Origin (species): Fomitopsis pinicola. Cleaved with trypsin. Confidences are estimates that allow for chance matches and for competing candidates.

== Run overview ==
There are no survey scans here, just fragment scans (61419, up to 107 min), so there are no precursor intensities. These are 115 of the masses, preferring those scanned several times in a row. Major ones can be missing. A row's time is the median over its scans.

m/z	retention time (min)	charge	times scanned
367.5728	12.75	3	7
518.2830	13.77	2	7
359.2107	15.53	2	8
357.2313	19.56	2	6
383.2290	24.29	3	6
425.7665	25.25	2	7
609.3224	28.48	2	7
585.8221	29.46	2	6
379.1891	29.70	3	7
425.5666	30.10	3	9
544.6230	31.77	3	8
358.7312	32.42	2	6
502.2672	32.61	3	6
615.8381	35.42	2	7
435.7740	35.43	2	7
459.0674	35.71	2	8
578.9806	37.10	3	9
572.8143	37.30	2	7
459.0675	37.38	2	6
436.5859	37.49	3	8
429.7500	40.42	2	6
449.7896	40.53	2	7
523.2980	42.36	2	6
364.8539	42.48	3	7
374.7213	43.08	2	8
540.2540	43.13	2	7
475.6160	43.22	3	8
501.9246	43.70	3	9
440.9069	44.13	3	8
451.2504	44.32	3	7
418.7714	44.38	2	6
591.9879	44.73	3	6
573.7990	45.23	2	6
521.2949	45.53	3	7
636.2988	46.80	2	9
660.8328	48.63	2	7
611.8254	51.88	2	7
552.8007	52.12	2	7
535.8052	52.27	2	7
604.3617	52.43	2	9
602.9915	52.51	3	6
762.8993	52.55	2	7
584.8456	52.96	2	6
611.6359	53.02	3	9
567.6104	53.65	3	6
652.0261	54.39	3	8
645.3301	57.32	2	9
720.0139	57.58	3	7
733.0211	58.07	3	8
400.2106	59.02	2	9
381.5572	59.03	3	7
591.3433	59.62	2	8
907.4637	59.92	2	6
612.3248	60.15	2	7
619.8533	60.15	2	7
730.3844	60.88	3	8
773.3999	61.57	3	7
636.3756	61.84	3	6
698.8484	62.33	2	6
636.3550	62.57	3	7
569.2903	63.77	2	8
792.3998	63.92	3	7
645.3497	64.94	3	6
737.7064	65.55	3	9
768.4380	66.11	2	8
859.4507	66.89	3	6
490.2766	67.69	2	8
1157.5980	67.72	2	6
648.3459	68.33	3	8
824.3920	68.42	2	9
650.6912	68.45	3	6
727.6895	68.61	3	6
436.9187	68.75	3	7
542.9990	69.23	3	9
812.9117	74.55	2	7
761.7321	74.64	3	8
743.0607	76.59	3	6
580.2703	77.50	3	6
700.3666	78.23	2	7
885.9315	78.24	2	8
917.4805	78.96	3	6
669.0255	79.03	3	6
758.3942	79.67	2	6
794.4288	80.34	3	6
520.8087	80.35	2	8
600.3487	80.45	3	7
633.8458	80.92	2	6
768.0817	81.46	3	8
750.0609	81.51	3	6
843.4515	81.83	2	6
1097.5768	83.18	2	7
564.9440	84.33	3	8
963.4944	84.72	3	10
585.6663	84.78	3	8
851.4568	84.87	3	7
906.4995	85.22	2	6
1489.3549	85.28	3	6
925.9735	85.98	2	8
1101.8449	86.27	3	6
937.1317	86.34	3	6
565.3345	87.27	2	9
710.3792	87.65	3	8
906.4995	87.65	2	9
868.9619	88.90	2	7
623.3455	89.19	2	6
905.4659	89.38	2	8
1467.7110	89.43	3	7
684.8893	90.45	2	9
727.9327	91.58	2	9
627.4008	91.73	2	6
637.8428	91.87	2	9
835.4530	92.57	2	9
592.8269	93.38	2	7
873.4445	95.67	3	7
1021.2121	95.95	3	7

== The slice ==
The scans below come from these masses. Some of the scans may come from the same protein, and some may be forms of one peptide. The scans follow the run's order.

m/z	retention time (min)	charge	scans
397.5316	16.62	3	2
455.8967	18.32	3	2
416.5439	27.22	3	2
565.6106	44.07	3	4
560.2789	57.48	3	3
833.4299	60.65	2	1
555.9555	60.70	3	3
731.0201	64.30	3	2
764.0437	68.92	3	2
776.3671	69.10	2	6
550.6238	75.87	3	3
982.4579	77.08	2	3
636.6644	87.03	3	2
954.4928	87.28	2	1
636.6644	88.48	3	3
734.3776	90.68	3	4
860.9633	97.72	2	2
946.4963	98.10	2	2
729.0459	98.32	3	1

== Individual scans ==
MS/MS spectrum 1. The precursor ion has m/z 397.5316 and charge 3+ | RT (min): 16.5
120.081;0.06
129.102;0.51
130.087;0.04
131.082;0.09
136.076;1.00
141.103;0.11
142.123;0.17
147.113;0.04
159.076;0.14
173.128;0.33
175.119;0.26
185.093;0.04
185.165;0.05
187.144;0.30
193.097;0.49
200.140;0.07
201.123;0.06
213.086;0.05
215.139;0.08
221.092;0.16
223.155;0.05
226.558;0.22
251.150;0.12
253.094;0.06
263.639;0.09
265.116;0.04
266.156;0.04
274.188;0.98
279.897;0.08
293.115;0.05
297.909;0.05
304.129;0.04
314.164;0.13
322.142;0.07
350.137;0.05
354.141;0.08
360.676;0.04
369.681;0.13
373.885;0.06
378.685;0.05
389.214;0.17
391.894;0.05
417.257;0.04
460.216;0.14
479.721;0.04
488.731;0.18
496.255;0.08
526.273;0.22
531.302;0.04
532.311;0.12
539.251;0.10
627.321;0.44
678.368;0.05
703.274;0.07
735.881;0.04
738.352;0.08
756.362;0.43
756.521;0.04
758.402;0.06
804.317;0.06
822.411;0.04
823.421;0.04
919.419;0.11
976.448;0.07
Top candidate: ITGYETHDVR
Match probability: 99%
Fragment matches: 131.08 internal TG-CO, 136.08 imm Y, 159.08 internal TG, 175.12 y1+, 187.14 a2+, 193.10 internal GY-CO, 215.14 b2+, 221.09 internal GY, 253.09 internal HD, 263.64 y4++, 265.12 internal YE-CO, 274.19 y2+, 293.12 internal YE, 304.13 internal TGY-H2O, 314.16 y5++, 322.14 internal TGY, 350.14 internal GYE, 354.14 internal THD, 369.68 y6-H2O++, 378.69 y6++, 389.21 y3+, 460.22 y7++, 479.72 y8-H2O++, 488.73 y8++, 526.27 y4+, 539.25 y9++, 627.32 y5+, 738.35 y6-H2O+, 756.36 y6+, 919.42 y7+, 976.45 y8+

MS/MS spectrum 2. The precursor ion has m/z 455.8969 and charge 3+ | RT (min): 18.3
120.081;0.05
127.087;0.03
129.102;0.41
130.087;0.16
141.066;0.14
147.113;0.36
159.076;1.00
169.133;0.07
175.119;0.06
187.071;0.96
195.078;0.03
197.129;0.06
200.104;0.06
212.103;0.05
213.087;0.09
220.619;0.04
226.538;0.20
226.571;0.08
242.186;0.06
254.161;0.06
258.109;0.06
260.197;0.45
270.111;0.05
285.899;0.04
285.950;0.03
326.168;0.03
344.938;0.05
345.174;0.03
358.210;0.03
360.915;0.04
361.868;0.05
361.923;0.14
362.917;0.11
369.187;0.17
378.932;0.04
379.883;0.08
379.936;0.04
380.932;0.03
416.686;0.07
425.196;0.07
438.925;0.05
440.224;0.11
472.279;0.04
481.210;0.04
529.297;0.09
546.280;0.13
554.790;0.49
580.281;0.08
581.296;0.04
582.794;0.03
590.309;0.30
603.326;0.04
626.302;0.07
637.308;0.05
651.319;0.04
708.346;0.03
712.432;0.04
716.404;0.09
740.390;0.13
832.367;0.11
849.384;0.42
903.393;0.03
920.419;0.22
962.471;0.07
Top candidate: DAAPRDPNGPDLK
Match probability: 99%
Fragment matches: 129.10 y1-H2O+, 130.09 y1-NH3+, 147.11 y1+, 159.08 a2+, 187.07 b2+, 212.10 internal PN, 213.09 internal DP, 242.19 y2-H2O+, 254.16 internal PR, 258.11 b3+, 260.20 y2+, 369.19 internal PRD, 440.22 internal APRD, 472.28 y4+, 529.30 y5+, 546.28 y10-NH3++, 554.79 y10++, 580.28 internal PRDPN, 590.31 y11++, 637.31 internal PRDPNG, 740.39 y7+

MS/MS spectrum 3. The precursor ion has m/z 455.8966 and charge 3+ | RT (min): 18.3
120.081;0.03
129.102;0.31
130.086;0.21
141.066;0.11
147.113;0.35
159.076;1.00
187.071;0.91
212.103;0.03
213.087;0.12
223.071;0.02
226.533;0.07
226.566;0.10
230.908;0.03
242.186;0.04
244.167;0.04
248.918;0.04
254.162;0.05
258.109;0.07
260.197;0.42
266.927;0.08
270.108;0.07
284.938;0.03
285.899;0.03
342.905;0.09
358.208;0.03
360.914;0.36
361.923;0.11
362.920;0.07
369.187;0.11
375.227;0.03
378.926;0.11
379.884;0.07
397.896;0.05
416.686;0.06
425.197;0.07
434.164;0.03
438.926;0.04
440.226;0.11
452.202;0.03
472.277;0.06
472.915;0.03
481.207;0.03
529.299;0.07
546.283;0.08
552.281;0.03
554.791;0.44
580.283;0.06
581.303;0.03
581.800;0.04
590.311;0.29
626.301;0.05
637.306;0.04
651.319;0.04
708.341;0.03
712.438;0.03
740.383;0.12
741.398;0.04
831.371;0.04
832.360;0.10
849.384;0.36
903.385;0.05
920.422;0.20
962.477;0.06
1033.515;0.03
The same precursor as scan 2 and at about the same time. Shared peaks include that scan's b2+, b3+, y1+, y2+, y4+, y5+, y10++ and y11++.
Top candidate: DAAPRDPNGPDLK
Match probability: 99%
Fragment matches: 129.10 y1-H2O+, 130.09 y1-NH3+, 147.11 y1+, 159.08 a2+, 187.07 b2+, 212.10 internal PN, 213.09 internal DP, 242.19 y2-H2O+, 254.16 internal PR, 258.11 b3+, 260.20 y2+, 270.11 internal GPD, 369.19 internal PRD, 375.23 y3+, 440.23 internal APRD, 472.28 y4+, 481.21 internal PNGPD, 529.30 y5+, 546.28 y10-NH3++, 554.79 y10++, 580.28 internal PRDPN, 581.30 y11-H2O++, 581.80 y11-NH3++, 590.31 y11++, 637.31 internal PRDPNG

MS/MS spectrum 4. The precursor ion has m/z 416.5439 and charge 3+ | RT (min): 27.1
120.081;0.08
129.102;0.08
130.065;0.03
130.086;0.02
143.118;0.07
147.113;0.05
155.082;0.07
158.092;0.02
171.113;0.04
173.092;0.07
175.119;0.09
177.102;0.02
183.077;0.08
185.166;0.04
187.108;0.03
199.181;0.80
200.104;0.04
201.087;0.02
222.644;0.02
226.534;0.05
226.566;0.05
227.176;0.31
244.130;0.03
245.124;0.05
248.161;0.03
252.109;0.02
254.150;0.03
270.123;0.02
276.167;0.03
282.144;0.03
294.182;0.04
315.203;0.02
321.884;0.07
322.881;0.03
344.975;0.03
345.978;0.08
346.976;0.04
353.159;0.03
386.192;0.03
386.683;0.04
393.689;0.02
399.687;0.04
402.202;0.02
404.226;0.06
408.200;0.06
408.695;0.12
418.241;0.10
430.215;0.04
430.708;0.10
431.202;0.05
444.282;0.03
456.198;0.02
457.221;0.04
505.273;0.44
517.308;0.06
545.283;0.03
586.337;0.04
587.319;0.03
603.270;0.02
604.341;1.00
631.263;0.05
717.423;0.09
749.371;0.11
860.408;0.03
Top candidate: EAVAQGFNHFK
Match probability: 90%
Fragment matches: 120.08 imm F, 129.10 y1-H2O+, 130.09 y1-NH3+, 147.11 y1+, 173.09 a2+, 183.08 b2-H2O+, 201.09 b2+, 282.14 b3-H2O+, 294.18 y2+, 430.71 y7-NH3++, 545.28 y4+, 749.37 y6+, 860.41 y7-NH3+
Likely interfering peptide: LIVSGVSR [z=2] - 175.12 y1+, 227.18 b2+, 418.24 y4+, 505.27 y5+, 604.34 y6+, 717.42 y7+

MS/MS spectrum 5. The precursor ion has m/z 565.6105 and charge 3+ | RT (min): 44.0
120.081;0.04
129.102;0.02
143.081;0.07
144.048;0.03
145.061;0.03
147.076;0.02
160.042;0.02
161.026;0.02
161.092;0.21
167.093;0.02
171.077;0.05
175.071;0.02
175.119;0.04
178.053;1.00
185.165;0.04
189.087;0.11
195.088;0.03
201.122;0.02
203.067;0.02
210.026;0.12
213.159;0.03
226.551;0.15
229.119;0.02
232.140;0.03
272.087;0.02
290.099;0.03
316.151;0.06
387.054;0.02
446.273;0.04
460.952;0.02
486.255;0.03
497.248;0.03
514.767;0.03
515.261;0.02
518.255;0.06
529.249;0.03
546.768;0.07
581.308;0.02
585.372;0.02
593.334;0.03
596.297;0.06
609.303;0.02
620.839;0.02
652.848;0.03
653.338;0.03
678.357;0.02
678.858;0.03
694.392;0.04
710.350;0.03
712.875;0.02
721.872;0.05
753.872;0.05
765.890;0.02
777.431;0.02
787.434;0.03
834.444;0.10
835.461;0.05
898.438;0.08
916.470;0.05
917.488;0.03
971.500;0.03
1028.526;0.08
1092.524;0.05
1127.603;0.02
Top candidate: TSSDLVGHGM(ox)TFTIGR
Match probability: 99%
Fragment matches: 120.08 imm F, 161.09 a2+, 171.08 b2-H2O+, 175.12 y1+, 189.09 b2+, 232.14 y2+, 272.09 internal SSD-H2O, 290.10 internal SSD, 316.15 internal SDL, 446.27 y4+, 486.26 y9-CH4SO++, 514.77 y10-CH4SO++, 518.26 y9++, 546.77 y10++, 593.33 y5+, 596.30 y11++, 620.84 y12-CH4SO++, 652.85 y12++, 678.36 y13-CH4SO++, 678.86 y13-CH4SO++ isotope, 694.39 y6+, 710.35 y13++, 721.87 y14-CH4SO++, 753.87 y14++, 777.43 y7-CH4SO+, 834.44 y8-CH4SO+, 898.44 y8+, 971.50 y9-CH4SO+, 1028.53 y10-CH4SO+, 1092.52 y10+, 1127.60 y11-CH4SO+

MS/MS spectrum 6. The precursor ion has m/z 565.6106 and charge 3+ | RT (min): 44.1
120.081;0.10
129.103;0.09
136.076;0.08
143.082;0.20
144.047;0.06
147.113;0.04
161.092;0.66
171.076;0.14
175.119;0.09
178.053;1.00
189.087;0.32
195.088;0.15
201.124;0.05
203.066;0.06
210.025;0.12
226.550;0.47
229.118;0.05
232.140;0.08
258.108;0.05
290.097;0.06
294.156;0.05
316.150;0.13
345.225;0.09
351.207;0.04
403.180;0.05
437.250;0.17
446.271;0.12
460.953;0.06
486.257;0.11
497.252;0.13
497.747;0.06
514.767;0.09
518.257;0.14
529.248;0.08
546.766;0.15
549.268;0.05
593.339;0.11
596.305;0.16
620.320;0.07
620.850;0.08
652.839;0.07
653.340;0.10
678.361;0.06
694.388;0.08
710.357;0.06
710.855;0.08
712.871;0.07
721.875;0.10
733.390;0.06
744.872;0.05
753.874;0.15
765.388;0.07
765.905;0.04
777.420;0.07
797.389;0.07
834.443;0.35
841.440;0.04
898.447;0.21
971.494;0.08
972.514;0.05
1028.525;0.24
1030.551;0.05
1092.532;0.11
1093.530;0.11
Same precursor as scan 5 and at about the same time. Recurring here: that scan's y8+, y9++, y10+, y10++, y11++, y12++, y13++ and y14++.
Top candidate: TSSDLVGHGM(ox)TFTIGR
Match probability: 99%
Fragment matches: 120.08 imm F, 161.09 a2+, 171.08 b2-H2O+, 175.12 y1+, 189.09 b2+, 232.14 y2+, 258.11 b3-H2O+, 290.10 internal SSD, 294.16 internal VGH, 316.15 internal SDL, 345.23 y3+, 403.18 internal SSDL, 446.27 y4+, 486.26 y9-CH4SO++, 514.77 y10-CH4SO++, 518.26 y9++, 546.77 y10++, 593.34 y5+, 596.31 y11++, 652.84 y12++, 653.34 y12++ isotope, 678.36 y13-CH4SO++, 694.39 y6+, 710.36 y13++, 710.86 y13++ isotope, 721.88 y14-CH4SO++, 744.87 y14-H2O++, 753.87 y14++, 777.42 y7-CH4SO+, 797.39 b8+, 834.44 y8-CH4SO+, 898.45 y8+, 1028.53 y10-CH4SO+, 1092.53 y10+, 1093.53 y10+ isotope

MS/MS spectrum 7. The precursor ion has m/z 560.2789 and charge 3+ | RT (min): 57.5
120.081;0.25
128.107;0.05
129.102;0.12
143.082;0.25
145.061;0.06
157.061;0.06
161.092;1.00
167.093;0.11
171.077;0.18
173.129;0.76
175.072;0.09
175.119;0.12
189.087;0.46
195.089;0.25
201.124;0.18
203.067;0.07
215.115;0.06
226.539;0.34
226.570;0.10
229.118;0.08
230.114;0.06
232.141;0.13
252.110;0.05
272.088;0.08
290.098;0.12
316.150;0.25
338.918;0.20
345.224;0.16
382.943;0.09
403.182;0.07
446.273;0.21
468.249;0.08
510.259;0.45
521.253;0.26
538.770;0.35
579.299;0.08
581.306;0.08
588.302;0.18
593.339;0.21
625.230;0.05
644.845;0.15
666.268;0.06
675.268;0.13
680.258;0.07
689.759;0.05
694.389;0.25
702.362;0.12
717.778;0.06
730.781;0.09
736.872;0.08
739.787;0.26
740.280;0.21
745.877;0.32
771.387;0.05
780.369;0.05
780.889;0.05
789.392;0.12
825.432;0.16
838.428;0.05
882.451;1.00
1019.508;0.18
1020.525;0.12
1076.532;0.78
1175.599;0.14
Compared with scan 5, the neutral mass is about 15.99 Da lighter. Shared peaks include scan 5's b2+, y1+, y2+, y4+, y5+ and y6+. Shifted by that mass, divided by the ion's charge: that scan's y8+ to 882.45, y9++ to 510.26, y10+ to 1076.53, y10++ to 538.77, y11++ to 588.30.
Top candidate: TSSDLVGHGMTFTIGR
Match probability: 99%
Fragment matches: 120.08 imm F, 157.06 internal SS-H2O, 161.09 a2+, 167.09 internal GH-CO, 171.08 b2-H2O+, 175.07 internal SS, 175.12 y1+, 189.09 b2+, 195.09 internal GH, 201.12 internal DL-CO, 203.07 internal SD, 215.12 y2-NH3+, 229.12 internal DL, 232.14 y2+, 252.11 internal GHG, 272.09 internal SSD-H2O, 290.10 internal SSD, 316.15 internal SDL, 345.22 y3+, 403.18 internal SSDL, 446.27 y4+, 510.26 y9++, 538.77 y10++, 579.30 y11-H2O++, 588.30 y11++, 593.34 y5+, 644.85 y12++, 694.39 y6+, 702.36 y13++, 736.87 y14-H2O++, 745.88 y14++, 789.39 y15++, 825.43 y7+, 882.45 y8+, 1019.51 y9+, 1076.53 y10+, 1175.60 y11+

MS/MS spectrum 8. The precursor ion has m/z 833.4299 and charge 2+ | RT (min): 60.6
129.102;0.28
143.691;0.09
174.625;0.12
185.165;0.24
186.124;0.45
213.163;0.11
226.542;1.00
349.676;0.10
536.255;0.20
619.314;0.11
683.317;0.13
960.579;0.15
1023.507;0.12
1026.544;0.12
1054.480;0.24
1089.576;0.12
Top candidate: LVGKDVEELFANM(ox)GK
Match probability: 90%
Fragment matches: 129.10 y1-H2O+, 185.17 a2+, 186.12 y2-H2O+, 213.16 b2+, 536.26 y5+, 683.32 y6+, 1054.48 y9+

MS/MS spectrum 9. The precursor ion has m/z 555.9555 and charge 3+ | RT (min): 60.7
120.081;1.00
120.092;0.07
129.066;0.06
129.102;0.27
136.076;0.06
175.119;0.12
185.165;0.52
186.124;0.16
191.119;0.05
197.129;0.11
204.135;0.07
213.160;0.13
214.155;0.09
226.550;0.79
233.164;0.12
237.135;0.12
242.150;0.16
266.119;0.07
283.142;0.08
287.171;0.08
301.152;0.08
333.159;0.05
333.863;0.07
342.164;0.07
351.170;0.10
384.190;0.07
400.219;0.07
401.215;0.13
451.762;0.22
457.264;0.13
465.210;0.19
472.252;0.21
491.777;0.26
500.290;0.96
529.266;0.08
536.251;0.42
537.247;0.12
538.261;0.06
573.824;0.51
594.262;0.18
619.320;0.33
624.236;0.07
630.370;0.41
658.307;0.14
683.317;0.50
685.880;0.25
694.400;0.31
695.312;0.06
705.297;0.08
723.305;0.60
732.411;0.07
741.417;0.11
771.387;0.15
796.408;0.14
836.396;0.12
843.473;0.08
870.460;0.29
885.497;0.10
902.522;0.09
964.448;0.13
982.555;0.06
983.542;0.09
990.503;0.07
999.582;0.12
Same neutral mass as scan 8, at another charge and at about the same time. Shared peaks include scan 8's b2+, y5+ and y6+.
Top candidate: LVGKDVEELFANM(ox)GK
Match probability: 99%
Fragment matches: 120.08 imm F, 129.10 y1-H2O+, 185.17 a2+, 186.12 y2-H2O+, 204.14 y2+, 213.16 b2+, 287.17 y3-CH4SO+, 301.15 internal GKD, 333.16 y3-H2O+, 342.16 y6++, 351.17 y3+, 400.22 internal VGKD, 401.22 y4-CH4SO+, 465.21 y4+, 472.25 y5-CH4SO+, 536.25 y5+, 619.32 y6-CH4SO+, 683.32 y6+, 741.42 b7+, 796.41 y7+, 870.46 b8+, 983.54 b9+

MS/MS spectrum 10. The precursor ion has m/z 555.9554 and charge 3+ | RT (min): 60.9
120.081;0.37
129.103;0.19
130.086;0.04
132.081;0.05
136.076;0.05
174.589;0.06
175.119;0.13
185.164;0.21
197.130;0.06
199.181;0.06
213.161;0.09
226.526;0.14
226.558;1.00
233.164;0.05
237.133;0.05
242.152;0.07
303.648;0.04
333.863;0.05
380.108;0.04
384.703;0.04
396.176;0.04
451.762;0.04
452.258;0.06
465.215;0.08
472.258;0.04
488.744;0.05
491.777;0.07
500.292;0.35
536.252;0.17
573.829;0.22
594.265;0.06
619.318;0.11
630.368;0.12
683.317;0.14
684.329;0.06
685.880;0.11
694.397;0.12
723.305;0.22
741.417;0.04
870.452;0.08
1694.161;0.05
The same precursor as scan 9 and at about the same time. The peaks in common include that scan's b2+, b7+, b8+, y4+, y5+ and y6+.
Top candidate: LVGKDVEELFANM(ox)GK
Match probability: 90%
Fragment matches: 120.08 imm F, 129.10 y1-H2O+, 130.09 y1-NH3+, 185.16 a2+, 213.16 b2+, 465.22 y4+, 536.25 y5+, 619.32 y6-CH4SO+, 683.32 y6+, 741.42 b7+, 870.45 b8+

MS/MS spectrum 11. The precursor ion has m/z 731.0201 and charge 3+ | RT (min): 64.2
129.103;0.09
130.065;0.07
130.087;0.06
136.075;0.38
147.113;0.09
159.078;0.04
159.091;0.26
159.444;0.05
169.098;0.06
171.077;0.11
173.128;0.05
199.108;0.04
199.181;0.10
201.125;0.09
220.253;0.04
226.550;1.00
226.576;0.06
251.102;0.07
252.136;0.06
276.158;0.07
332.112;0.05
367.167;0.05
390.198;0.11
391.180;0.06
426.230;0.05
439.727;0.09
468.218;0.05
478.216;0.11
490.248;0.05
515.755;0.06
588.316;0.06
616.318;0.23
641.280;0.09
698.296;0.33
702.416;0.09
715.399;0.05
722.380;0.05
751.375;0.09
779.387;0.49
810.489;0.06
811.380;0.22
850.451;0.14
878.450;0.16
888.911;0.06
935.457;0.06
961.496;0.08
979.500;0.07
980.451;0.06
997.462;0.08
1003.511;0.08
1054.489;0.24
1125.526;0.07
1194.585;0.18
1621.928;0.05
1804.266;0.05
Top candidate: ARGYPAYVTSAGWLGYSDEK
Match probability: 99%
Fragment matches: 129.10 y1-H2O+, 130.09 y1-NH3+, 136.08 imm Y, 147.11 y1+, 159.08 internal SA, 159.09 imm W, 169.10 internal PA, 173.13 internal VT-CO, 201.13 internal VT, 251.10 internal YS, 276.16 y2+, 390.20 b7++, 391.18 y3+, 439.73 b8++, 478.22 y4+, 490.25 b9++, 616.32 b6+, 641.28 y5+, 698.30 y6+, 779.39 b7+, 811.38 y7+, 878.45 b8+, 961.50 b9-H2O+, 979.50 b9+, 980.45 y8-NH3+, 997.46 y8+, 1054.49 y9+, 1125.53 y10+, 1194.59 b12+

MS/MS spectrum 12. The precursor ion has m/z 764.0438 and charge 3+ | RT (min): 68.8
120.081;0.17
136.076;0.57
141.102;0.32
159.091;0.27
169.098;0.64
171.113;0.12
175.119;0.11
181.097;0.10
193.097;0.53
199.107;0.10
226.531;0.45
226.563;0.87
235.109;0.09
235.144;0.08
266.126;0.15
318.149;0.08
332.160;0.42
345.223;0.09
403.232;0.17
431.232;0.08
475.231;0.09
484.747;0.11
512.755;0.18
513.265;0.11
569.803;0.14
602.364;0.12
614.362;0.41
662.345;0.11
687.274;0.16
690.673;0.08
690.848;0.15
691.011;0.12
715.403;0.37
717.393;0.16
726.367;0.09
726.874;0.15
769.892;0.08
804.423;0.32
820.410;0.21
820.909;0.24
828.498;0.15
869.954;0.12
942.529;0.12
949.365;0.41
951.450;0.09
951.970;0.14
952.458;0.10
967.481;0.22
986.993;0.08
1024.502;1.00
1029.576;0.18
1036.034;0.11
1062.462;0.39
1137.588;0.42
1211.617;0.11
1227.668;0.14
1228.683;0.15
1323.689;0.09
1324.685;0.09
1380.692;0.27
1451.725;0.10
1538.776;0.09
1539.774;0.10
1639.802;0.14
Top candidate: GYPAYVTSAGWLGYSDEKVAR
Match probability: 99%
Fragment matches: 136.08 imm Y, 141.10 internal PA-CO, 159.09 imm W, 169.10 internal PA, 171.11 internal LG, 175.12 y1+, 193.10 a2+, 235.11 internal AY, 318.15 b3+, 332.16 internal YPA, 345.22 y3+, 431.23 internal PAYV, 512.76 y9++, 602.36 y5+, 662.35 y11++, 690.85 y12++, 717.39 y6+, 726.37 y13++, 726.87 y13++ isotope, 769.89 y14++, 804.42 y7+, 820.41 y15++, 820.91 y15++ isotope, 869.95 y16++, 967.48 y8+, 986.99 y18++, 1024.50 y9+, 1137.59 y10+, 1323.69 y11+, 1324.69 y11+ isotope, 1380.69 y12+, 1451.73 y13+, 1538.78 y14+, 1539.77 y14+ isotope, 1639.80 y15+

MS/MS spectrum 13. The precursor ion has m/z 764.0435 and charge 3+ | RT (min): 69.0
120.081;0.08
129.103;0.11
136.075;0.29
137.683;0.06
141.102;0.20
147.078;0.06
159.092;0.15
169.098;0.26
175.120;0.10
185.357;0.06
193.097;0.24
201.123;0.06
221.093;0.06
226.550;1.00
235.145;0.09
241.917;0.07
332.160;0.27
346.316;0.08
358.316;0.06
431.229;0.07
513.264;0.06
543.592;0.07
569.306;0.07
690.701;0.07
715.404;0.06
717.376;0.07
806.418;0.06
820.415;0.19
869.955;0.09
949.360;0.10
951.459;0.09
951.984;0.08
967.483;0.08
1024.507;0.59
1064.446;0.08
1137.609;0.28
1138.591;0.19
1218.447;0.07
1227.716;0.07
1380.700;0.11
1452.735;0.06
Same precursor as scan 12 and at about the same time. The peaks in common include scan 12's y1+, y6+, y8+, y9+, y10+, y12+, y15++ and y16++.
Top candidate: GYPAYVTSAGWLGYSDEKVAR
Match probability: 99%
Fragment matches: 136.08 imm Y, 141.10 internal PA-CO, 159.09 imm W, 169.10 internal PA, 175.12 y1+, 193.10 a2+, 201.12 internal VT, 221.09 b2+, 332.16 internal YPA, 431.23 internal PAYV, 569.31 y10++, 717.38 y6+, 820.42 y15++, 869.96 y16++, 951.46 y17++, 967.48 y8+, 1024.51 y9+, 1137.61 y10+, 1380.70 y12+

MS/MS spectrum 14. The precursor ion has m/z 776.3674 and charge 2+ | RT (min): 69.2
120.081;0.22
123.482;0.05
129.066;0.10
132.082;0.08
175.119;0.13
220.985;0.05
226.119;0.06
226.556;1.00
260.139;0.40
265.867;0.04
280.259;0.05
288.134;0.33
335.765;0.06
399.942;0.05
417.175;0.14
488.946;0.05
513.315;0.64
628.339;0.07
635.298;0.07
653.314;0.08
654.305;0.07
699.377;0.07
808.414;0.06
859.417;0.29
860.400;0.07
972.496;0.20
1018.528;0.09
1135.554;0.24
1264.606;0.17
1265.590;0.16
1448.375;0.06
Top candidate: TWEYLC(cam)ADPQLR
Match probability: 99%
Fragment matches: 175.12 y1+, 226.12 internal PQ, 260.14 a2+, 288.13 b2+, 417.18 b3+, 513.32 y4+, 628.34 y5+, 699.38 y6+, 859.42 y7+, 972.50 y8+, 1135.55 y9+, 1264.61 y10+

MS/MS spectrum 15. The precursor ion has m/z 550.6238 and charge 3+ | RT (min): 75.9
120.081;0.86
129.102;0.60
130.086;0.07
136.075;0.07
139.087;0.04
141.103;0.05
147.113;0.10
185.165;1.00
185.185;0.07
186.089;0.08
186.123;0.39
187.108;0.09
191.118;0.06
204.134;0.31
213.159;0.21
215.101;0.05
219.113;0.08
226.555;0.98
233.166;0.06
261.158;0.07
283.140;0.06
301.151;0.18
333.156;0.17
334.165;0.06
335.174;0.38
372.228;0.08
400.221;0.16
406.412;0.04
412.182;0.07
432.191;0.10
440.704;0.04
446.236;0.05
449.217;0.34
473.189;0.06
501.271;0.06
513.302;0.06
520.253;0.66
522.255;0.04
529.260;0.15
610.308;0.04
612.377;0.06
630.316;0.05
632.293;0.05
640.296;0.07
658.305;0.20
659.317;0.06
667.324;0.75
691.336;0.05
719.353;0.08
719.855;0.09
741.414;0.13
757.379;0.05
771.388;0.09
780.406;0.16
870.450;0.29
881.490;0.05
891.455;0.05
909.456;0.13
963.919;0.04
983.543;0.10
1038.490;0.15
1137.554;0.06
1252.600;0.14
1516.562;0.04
Against scan 10, this peptide measures about 15.99 Da lighter. Shared peaks include that scan's b2+, b7+ and b8+. Moved by the same mass: scan 10's y4+ to 449.22, y5+ to 520.25, y6+ to 667.32.
Top candidate: LVGKDVEELFANMGK
Match probability: 99%
Fragment matches: 120.08 imm F, 129.10 y1-H2O+, 130.09 y1-NH3+, 147.11 y1+, 185.17 a2+, 186.09 internal AN, 186.12 y2-H2O+, 187.11 y2-NH3+, 191.12 internal FA-CO, 204.13 y2+, 213.16 b2+, 215.10 internal DV, 219.11 internal FA, 233.17 internal LF-CO, 261.16 internal LF, 301.15 internal GKD, 333.16 internal FAN, 334.17 y6++, 335.17 y3+, 400.22 internal VGKD, 432.19 y4-NH3+, 446.24 internal LFAN, 449.22 y4+, 473.19 internal DVEE, 513.30 b5+, 520.25 y5+, 612.38 b6+, 667.32 y6+, 719.35 y13++, 719.86 y13++ isotope, 741.41 b7+, 780.41 y7+, 870.45 b8+, 909.46 y8+, 983.54 b9+, 1038.49 y9+, 1137.55 y10+, 1252.60 y11+

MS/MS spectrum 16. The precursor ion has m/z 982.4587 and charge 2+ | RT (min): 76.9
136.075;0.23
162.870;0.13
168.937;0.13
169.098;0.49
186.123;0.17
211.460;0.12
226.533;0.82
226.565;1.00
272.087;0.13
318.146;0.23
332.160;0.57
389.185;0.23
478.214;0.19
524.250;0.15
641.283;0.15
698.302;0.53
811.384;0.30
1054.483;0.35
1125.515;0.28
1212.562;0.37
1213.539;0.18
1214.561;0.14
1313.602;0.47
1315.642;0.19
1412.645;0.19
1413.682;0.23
Relative to scan 11, this peptide measures about 227.14 Da lighter. Recurring here: that scan's y4+, y5+, y6+, y7+, y9+ and y10+. Shifted by that mass: that scan's b6+ to 389.19 (b4+ here).
Top candidate: GYPAYVTSAGWLGYSDEK
Match probability: 99%
Fragment matches: 136.08 imm Y, 169.10 internal PA, 318.15 b3+, 332.16 internal YPA, 389.19 b4+, 478.21 y4+, 641.28 y5+, 698.30 y6+, 811.38 y7+, 1054.48 y9+, 1125.52 y10+, 1212.56 y11+, 1313.60 y12+, 1412.65 y13+

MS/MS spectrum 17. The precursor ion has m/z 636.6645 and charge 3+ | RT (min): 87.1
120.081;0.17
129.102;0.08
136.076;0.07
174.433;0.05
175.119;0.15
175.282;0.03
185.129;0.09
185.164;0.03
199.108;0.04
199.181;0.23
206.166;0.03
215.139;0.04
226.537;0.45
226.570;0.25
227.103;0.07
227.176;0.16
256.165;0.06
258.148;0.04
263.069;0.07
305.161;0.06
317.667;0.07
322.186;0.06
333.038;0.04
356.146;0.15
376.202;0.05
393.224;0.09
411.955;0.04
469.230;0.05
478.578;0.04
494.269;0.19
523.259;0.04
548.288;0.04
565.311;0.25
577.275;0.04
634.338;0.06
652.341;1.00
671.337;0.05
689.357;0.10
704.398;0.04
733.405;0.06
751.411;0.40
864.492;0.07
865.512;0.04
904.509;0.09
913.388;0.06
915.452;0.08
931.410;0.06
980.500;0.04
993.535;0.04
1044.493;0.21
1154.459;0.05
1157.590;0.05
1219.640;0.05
Top candidate: LIVDM(ox)TPEELVSATAFR
Match probability: 99%
Fragment matches: 120.08 imm F, 175.12 y1+, 199.11 internal TP, 199.18 a2+, 227.10 internal PE, 227.18 b2+, 263.07 internal DM(ox), 305.16 y2-NH3+, 317.67 y6-H2O++, 322.19 y2+, 356.15 internal PEE, 393.22 y3+, 469.23 internal PEEL, 494.27 y4+, 548.29 y5-NH3+, 565.31 y5+, 634.34 y6-H2O+, 652.34 y6+, 671.34 b6-H2O+, 689.36 b6+, 733.41 y7-H2O+, 751.41 y7+, 864.49 y8+, 915.45 b8+, 980.50 b9-CH4SO+, 993.54 y9+, 1044.49 b9+, 1157.59 b10+, 1219.64 y11+

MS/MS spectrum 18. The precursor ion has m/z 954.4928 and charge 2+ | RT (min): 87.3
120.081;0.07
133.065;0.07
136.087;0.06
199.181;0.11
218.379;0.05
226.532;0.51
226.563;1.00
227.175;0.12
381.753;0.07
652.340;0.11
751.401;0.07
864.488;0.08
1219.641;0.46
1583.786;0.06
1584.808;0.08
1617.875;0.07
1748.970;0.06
Same neutral mass as scan 17, at another charge and at about the same time. The peaks in common include that scan's b2+, y6+, y7+, y8+ and y11+.
Top candidate: LIVDM(ox)TPEELVSATAFR
Match probability: 85%
Fragment matches: 120.08 imm F, 199.18 a2+, 227.18 b2+, 652.34 y6+, 751.40 y7+, 864.49 y8+, 1219.64 y11+

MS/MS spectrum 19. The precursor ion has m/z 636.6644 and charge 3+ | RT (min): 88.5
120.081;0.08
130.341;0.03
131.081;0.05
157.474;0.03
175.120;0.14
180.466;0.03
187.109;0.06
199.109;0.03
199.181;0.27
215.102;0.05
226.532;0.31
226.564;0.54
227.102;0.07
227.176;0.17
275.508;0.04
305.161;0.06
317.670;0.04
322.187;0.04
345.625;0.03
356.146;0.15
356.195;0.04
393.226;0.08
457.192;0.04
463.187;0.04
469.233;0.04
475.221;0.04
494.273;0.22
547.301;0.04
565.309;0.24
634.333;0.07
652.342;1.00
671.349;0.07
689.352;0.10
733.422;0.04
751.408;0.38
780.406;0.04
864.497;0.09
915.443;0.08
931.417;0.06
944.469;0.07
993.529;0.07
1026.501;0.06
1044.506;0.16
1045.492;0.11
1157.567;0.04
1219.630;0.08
The same precursor as scan 17. The peaks in common include scan 17's y3+, y4+, y5+, y6+, y7+, y8+, y9+ and y11+.
Top candidate: LIVDM(ox)TPEELVSATAFR
Match probability: 99%
Fragment matches: 120.08 imm F, 175.12 y1+, 187.11 internal VS, 199.11 internal TP, 199.18 a2+, 215.10 internal VD, 227.10 internal PE, 227.18 b2+, 305.16 y2-NH3+, 317.67 y6-H2O++, 322.19 y2+, 356.15 internal PEE, 393.23 y3+, 457.19 internal TPEE, 463.19 internal VDM(ox)T, 469.23 internal PEEL, 475.22 internal IVDM(ox), 494.27 y4+, 547.30 y5-H2O+, 565.31 y5+, 634.33 y6-H2O+, 652.34 y6+, 671.35 b6-H2O+, 689.35 b6+, 751.41 y7+, 864.50 y8+, 915.44 b8+, 993.53 y9+, 1026.50 b9-H2O+, 1044.51 b9+, 1157.57 b10+, 1219.63 y11+

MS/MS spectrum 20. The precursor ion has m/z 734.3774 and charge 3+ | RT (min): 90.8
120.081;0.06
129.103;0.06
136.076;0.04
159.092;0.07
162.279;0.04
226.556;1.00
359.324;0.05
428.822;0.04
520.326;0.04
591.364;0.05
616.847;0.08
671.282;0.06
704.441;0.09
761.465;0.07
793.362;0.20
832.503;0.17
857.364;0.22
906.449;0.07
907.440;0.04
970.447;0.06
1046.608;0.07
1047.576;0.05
Top candidate: GVIHIALGAVDNALWDM(ox)YAR
Match probability: 90%
Fragment matches: 129.10 a2+, 136.08 imm Y, 159.09 imm W, 520.33 b5+, 591.36 b6+, 671.28 y5+, 704.44 b7+, 761.47 b8+, 793.36 y6-CH4SO+, 832.50 b9+, 857.36 y6+, 906.45 y7-CH4SO+, 970.45 y7+, 1046.61 b11+

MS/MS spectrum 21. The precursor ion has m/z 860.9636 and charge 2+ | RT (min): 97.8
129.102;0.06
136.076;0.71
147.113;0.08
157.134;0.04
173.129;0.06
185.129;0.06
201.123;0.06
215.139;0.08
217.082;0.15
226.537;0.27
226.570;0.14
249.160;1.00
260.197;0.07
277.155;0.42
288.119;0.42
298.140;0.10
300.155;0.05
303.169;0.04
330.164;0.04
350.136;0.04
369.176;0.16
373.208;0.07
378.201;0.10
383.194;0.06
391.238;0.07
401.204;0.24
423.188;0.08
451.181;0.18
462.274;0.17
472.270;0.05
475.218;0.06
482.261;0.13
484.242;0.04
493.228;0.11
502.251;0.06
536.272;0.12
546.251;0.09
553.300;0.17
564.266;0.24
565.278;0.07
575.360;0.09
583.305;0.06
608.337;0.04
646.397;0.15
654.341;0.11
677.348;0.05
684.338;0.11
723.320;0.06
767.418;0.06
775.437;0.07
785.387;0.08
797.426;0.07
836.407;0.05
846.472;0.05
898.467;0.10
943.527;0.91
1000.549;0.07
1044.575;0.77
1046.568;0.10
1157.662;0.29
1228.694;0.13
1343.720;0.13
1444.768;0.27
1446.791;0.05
Top candidate: YITDAITPAEALAMLK
Match probability: 99%
Fragment matches: 129.10 y1-H2O+, 136.08 imm Y, 147.11 y1+, 157.13 internal AI-CO, 185.13 internal AI, 215.14 internal IT, 217.08 internal TD, 249.16 a2+, 260.20 y2+, 277.16 b2+, 288.12 internal TDA, 298.14 internal PAE, 300.16 internal DAI, 330.16 internal ITD, 369.18 internal PAEA, 378.20 b3+, 391.24 y3+, 401.20 internal ITDA, 462.27 y4+, 472.27 y9++, 475.22 b4-H2O+, 482.26 internal PAEAL, 493.23 b4+, 536.27 a5+, 546.25 b5-H2O+, 553.30 internal PAEALA, 564.27 b5+, 575.36 y5+, 646.40 y6+, 677.35 b6+, 775.44 y7+, 846.47 y8+, 943.53 y9+, 1044.58 y10+, 1157.66 y11+, 1228.69 y12+, 1343.72 y13+, 1444.77 y14+

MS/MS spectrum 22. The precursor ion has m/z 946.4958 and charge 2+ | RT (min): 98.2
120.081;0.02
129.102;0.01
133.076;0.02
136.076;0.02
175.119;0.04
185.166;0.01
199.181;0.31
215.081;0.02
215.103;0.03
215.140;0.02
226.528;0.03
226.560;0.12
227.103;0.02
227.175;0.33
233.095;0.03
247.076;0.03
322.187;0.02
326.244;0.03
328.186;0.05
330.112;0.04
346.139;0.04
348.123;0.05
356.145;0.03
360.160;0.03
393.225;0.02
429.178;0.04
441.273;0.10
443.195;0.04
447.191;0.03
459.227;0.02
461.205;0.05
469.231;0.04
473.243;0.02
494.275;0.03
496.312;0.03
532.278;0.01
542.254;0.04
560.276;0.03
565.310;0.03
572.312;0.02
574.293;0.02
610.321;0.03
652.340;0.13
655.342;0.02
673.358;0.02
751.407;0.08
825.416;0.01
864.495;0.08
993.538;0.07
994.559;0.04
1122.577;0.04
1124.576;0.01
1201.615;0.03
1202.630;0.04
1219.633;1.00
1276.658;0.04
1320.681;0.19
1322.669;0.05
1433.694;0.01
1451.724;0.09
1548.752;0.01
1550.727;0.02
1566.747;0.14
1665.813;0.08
Compared with scan 18, this peptide measures about 15.99 Da lighter. Shared peaks include that scan's b2+, y6+, y7+, y8+ and y11+.
Top candidate: LIVDMTPEELVSATAFR
Match probability: 98%
Fragment matches: 120.08 imm F, 175.12 y1+, 199.18 a2+, 215.10 internal VD, 227.10 internal PE, 227.18 b2+, 233.10 internal MT, 247.08 internal DM, 322.19 y2+, 326.24 b3+, 328.19 internal IVD, 330.11 internal DMT-H2O, 348.12 internal DMT, 356.15 internal PEE, 393.23 y3+, 441.27 b4+, 447.19 internal VDMT, 459.23 internal IVDM, 469.23 internal PEEL, 494.28 y4+, 565.31 y5+, 572.31 b5+, 610.32 y11++, 652.34 y6+, 673.36 b6+, 751.41 y7+, 864.50 y8+, 993.54 y9+, 1122.58 y10+, 1201.62 y11-H2O+, 1219.63 y11+, 1320.68 y12+, 1451.72 y13+, 1548.75 y14-H2O+, 1566.75 y14+, 1665.81 y15+

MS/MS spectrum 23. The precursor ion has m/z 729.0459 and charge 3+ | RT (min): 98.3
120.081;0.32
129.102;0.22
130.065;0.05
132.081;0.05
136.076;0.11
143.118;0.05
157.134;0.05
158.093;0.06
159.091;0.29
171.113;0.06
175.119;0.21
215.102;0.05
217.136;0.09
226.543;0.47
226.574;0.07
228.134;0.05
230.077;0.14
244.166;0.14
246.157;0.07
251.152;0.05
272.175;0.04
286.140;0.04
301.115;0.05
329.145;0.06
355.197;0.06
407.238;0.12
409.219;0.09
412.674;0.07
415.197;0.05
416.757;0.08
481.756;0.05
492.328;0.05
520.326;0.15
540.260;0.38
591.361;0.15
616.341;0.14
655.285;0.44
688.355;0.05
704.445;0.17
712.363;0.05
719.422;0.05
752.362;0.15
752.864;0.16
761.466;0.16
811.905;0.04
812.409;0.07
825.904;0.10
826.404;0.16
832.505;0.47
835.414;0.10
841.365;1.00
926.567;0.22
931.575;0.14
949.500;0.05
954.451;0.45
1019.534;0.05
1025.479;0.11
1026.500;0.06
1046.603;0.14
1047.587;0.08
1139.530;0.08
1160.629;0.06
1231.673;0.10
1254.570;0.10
Compared with scan 20, this peptide measures about 15.99 Da lighter. Recurring here: scan 20's b5+, b6+, b7+, b8+, b9+ and b11+. Shifted by that mass: that scan's y5+ to 655.29, y6+ to 841.37, y7+ to 954.45.
Top candidate: GVIHIALGAVDNALWDMYAR
Match probability: 99%
Fragment matches: 129.10 a2+, 136.08 imm Y, 143.12 internal LG-CO, 158.09 y1-NH3+, 159.09 imm W, 171.11 internal LG, 175.12 y1+, 215.10 internal VD, 228.13 internal GAV, 230.08 internal DN, 246.16 y2+, 251.15 internal IH, 286.14 internal AVD, 301.12 internal DNA, 329.15 internal VDN, 407.24 b4+, 409.22 y3+, 412.67 y6-NH3++, 415.20 internal LWD, 416.76 b9++, 492.33 a5+, 520.33 b5+, 540.26 y4+, 591.36 b6+, 616.34 b13++, 655.29 y5+, 704.45 b7+, 761.47 b8+, 832.51 b9+, 841.37 y6+, 931.58 b10+, 954.45 y7+, 1025.48 y8+, 1046.60 b11+, 1139.53 y9+, 1160.63 b12+, 1231.67 b13+, 1254.57 y10+

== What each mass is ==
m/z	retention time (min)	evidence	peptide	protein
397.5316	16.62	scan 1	ITGYETHDVR	L-fuconate dehydratase (S8DII5)
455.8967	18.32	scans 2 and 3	DAAPRDPNGPDLK	L-fuconate dehydratase (S8DII5)
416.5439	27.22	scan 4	EAVAQGFNHFK	L-fuconate dehydratase (S8DII5)
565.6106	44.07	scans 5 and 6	TSSDLVGHGM(ox)TFTIGR	L-fuconate dehydratase (S8DII5)
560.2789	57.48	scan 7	TSSDLVGHGMTFTIGR	L-fuconate dehydratase (S8DII5)
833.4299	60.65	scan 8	LVGKDVEELFANM(ox)GK	L-fuconate dehydratase (S8DII5)
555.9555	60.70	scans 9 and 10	LVGKDVEELFANM(ox)GK	L-fuconate dehydratase (S8DII5)
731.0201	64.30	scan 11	ARGYPAYVTSAGWLGYSDEK	L-fuconate dehydratase (S8DII5)
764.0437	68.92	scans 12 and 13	GYPAYVTSAGWLGYSDEKVAR	L-fuconate dehydratase (S8DII5)
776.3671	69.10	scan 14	TWEYLC(cam)ADPQLR	L-fuconate dehydratase (S8DII5)
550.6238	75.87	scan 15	LVGKDVEELFANMGK	L-fuconate dehydratase (S8DII5)
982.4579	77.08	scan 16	GYPAYVTSAGWLGYSDEK	L-fuconate dehydratase (S8DII5)
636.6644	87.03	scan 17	LIVDM(ox)TPEELVSATAFR	L-fuconate dehydratase (S8DII5)
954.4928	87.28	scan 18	LIVDM(ox)TPEELVSATAFR	L-fuconate dehydratase (S8DII5)
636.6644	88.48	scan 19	LIVDM(ox)TPEELVSATAFR	L-fuconate dehydratase (S8DII5)
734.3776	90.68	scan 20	GVIHIALGAVDNALWDM(ox)YAR	L-fuconate dehydratase (S8DII5)
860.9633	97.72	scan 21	YITDAITPAEALAMLK	L-fuconate dehydratase (S8DII5)
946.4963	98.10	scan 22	LIVDMTPEELVSATAFR	L-fuconate dehydratase (S8DII5)
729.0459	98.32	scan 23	GVIHIALGAVDNALWDMYAR	L-fuconate dehydratase (S8DII5)

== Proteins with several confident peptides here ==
- Scans 1, 2, 3, 4, 5, 6, 7, 8, 9, 10, 11, 12, 13, 14, 15, 16, 17, 18, 19, 20, 21, 22 and 23: 12 peptides of L-fuconate dehydratase (FOMPIDRAFT_1056027, S8DII5, Fomitopsis schrenkii). These scans cover residues 5-14, 42-57, 73-99, 106-125, 134-166, 181-203, 207-217 and 247-259 of its 468 residues.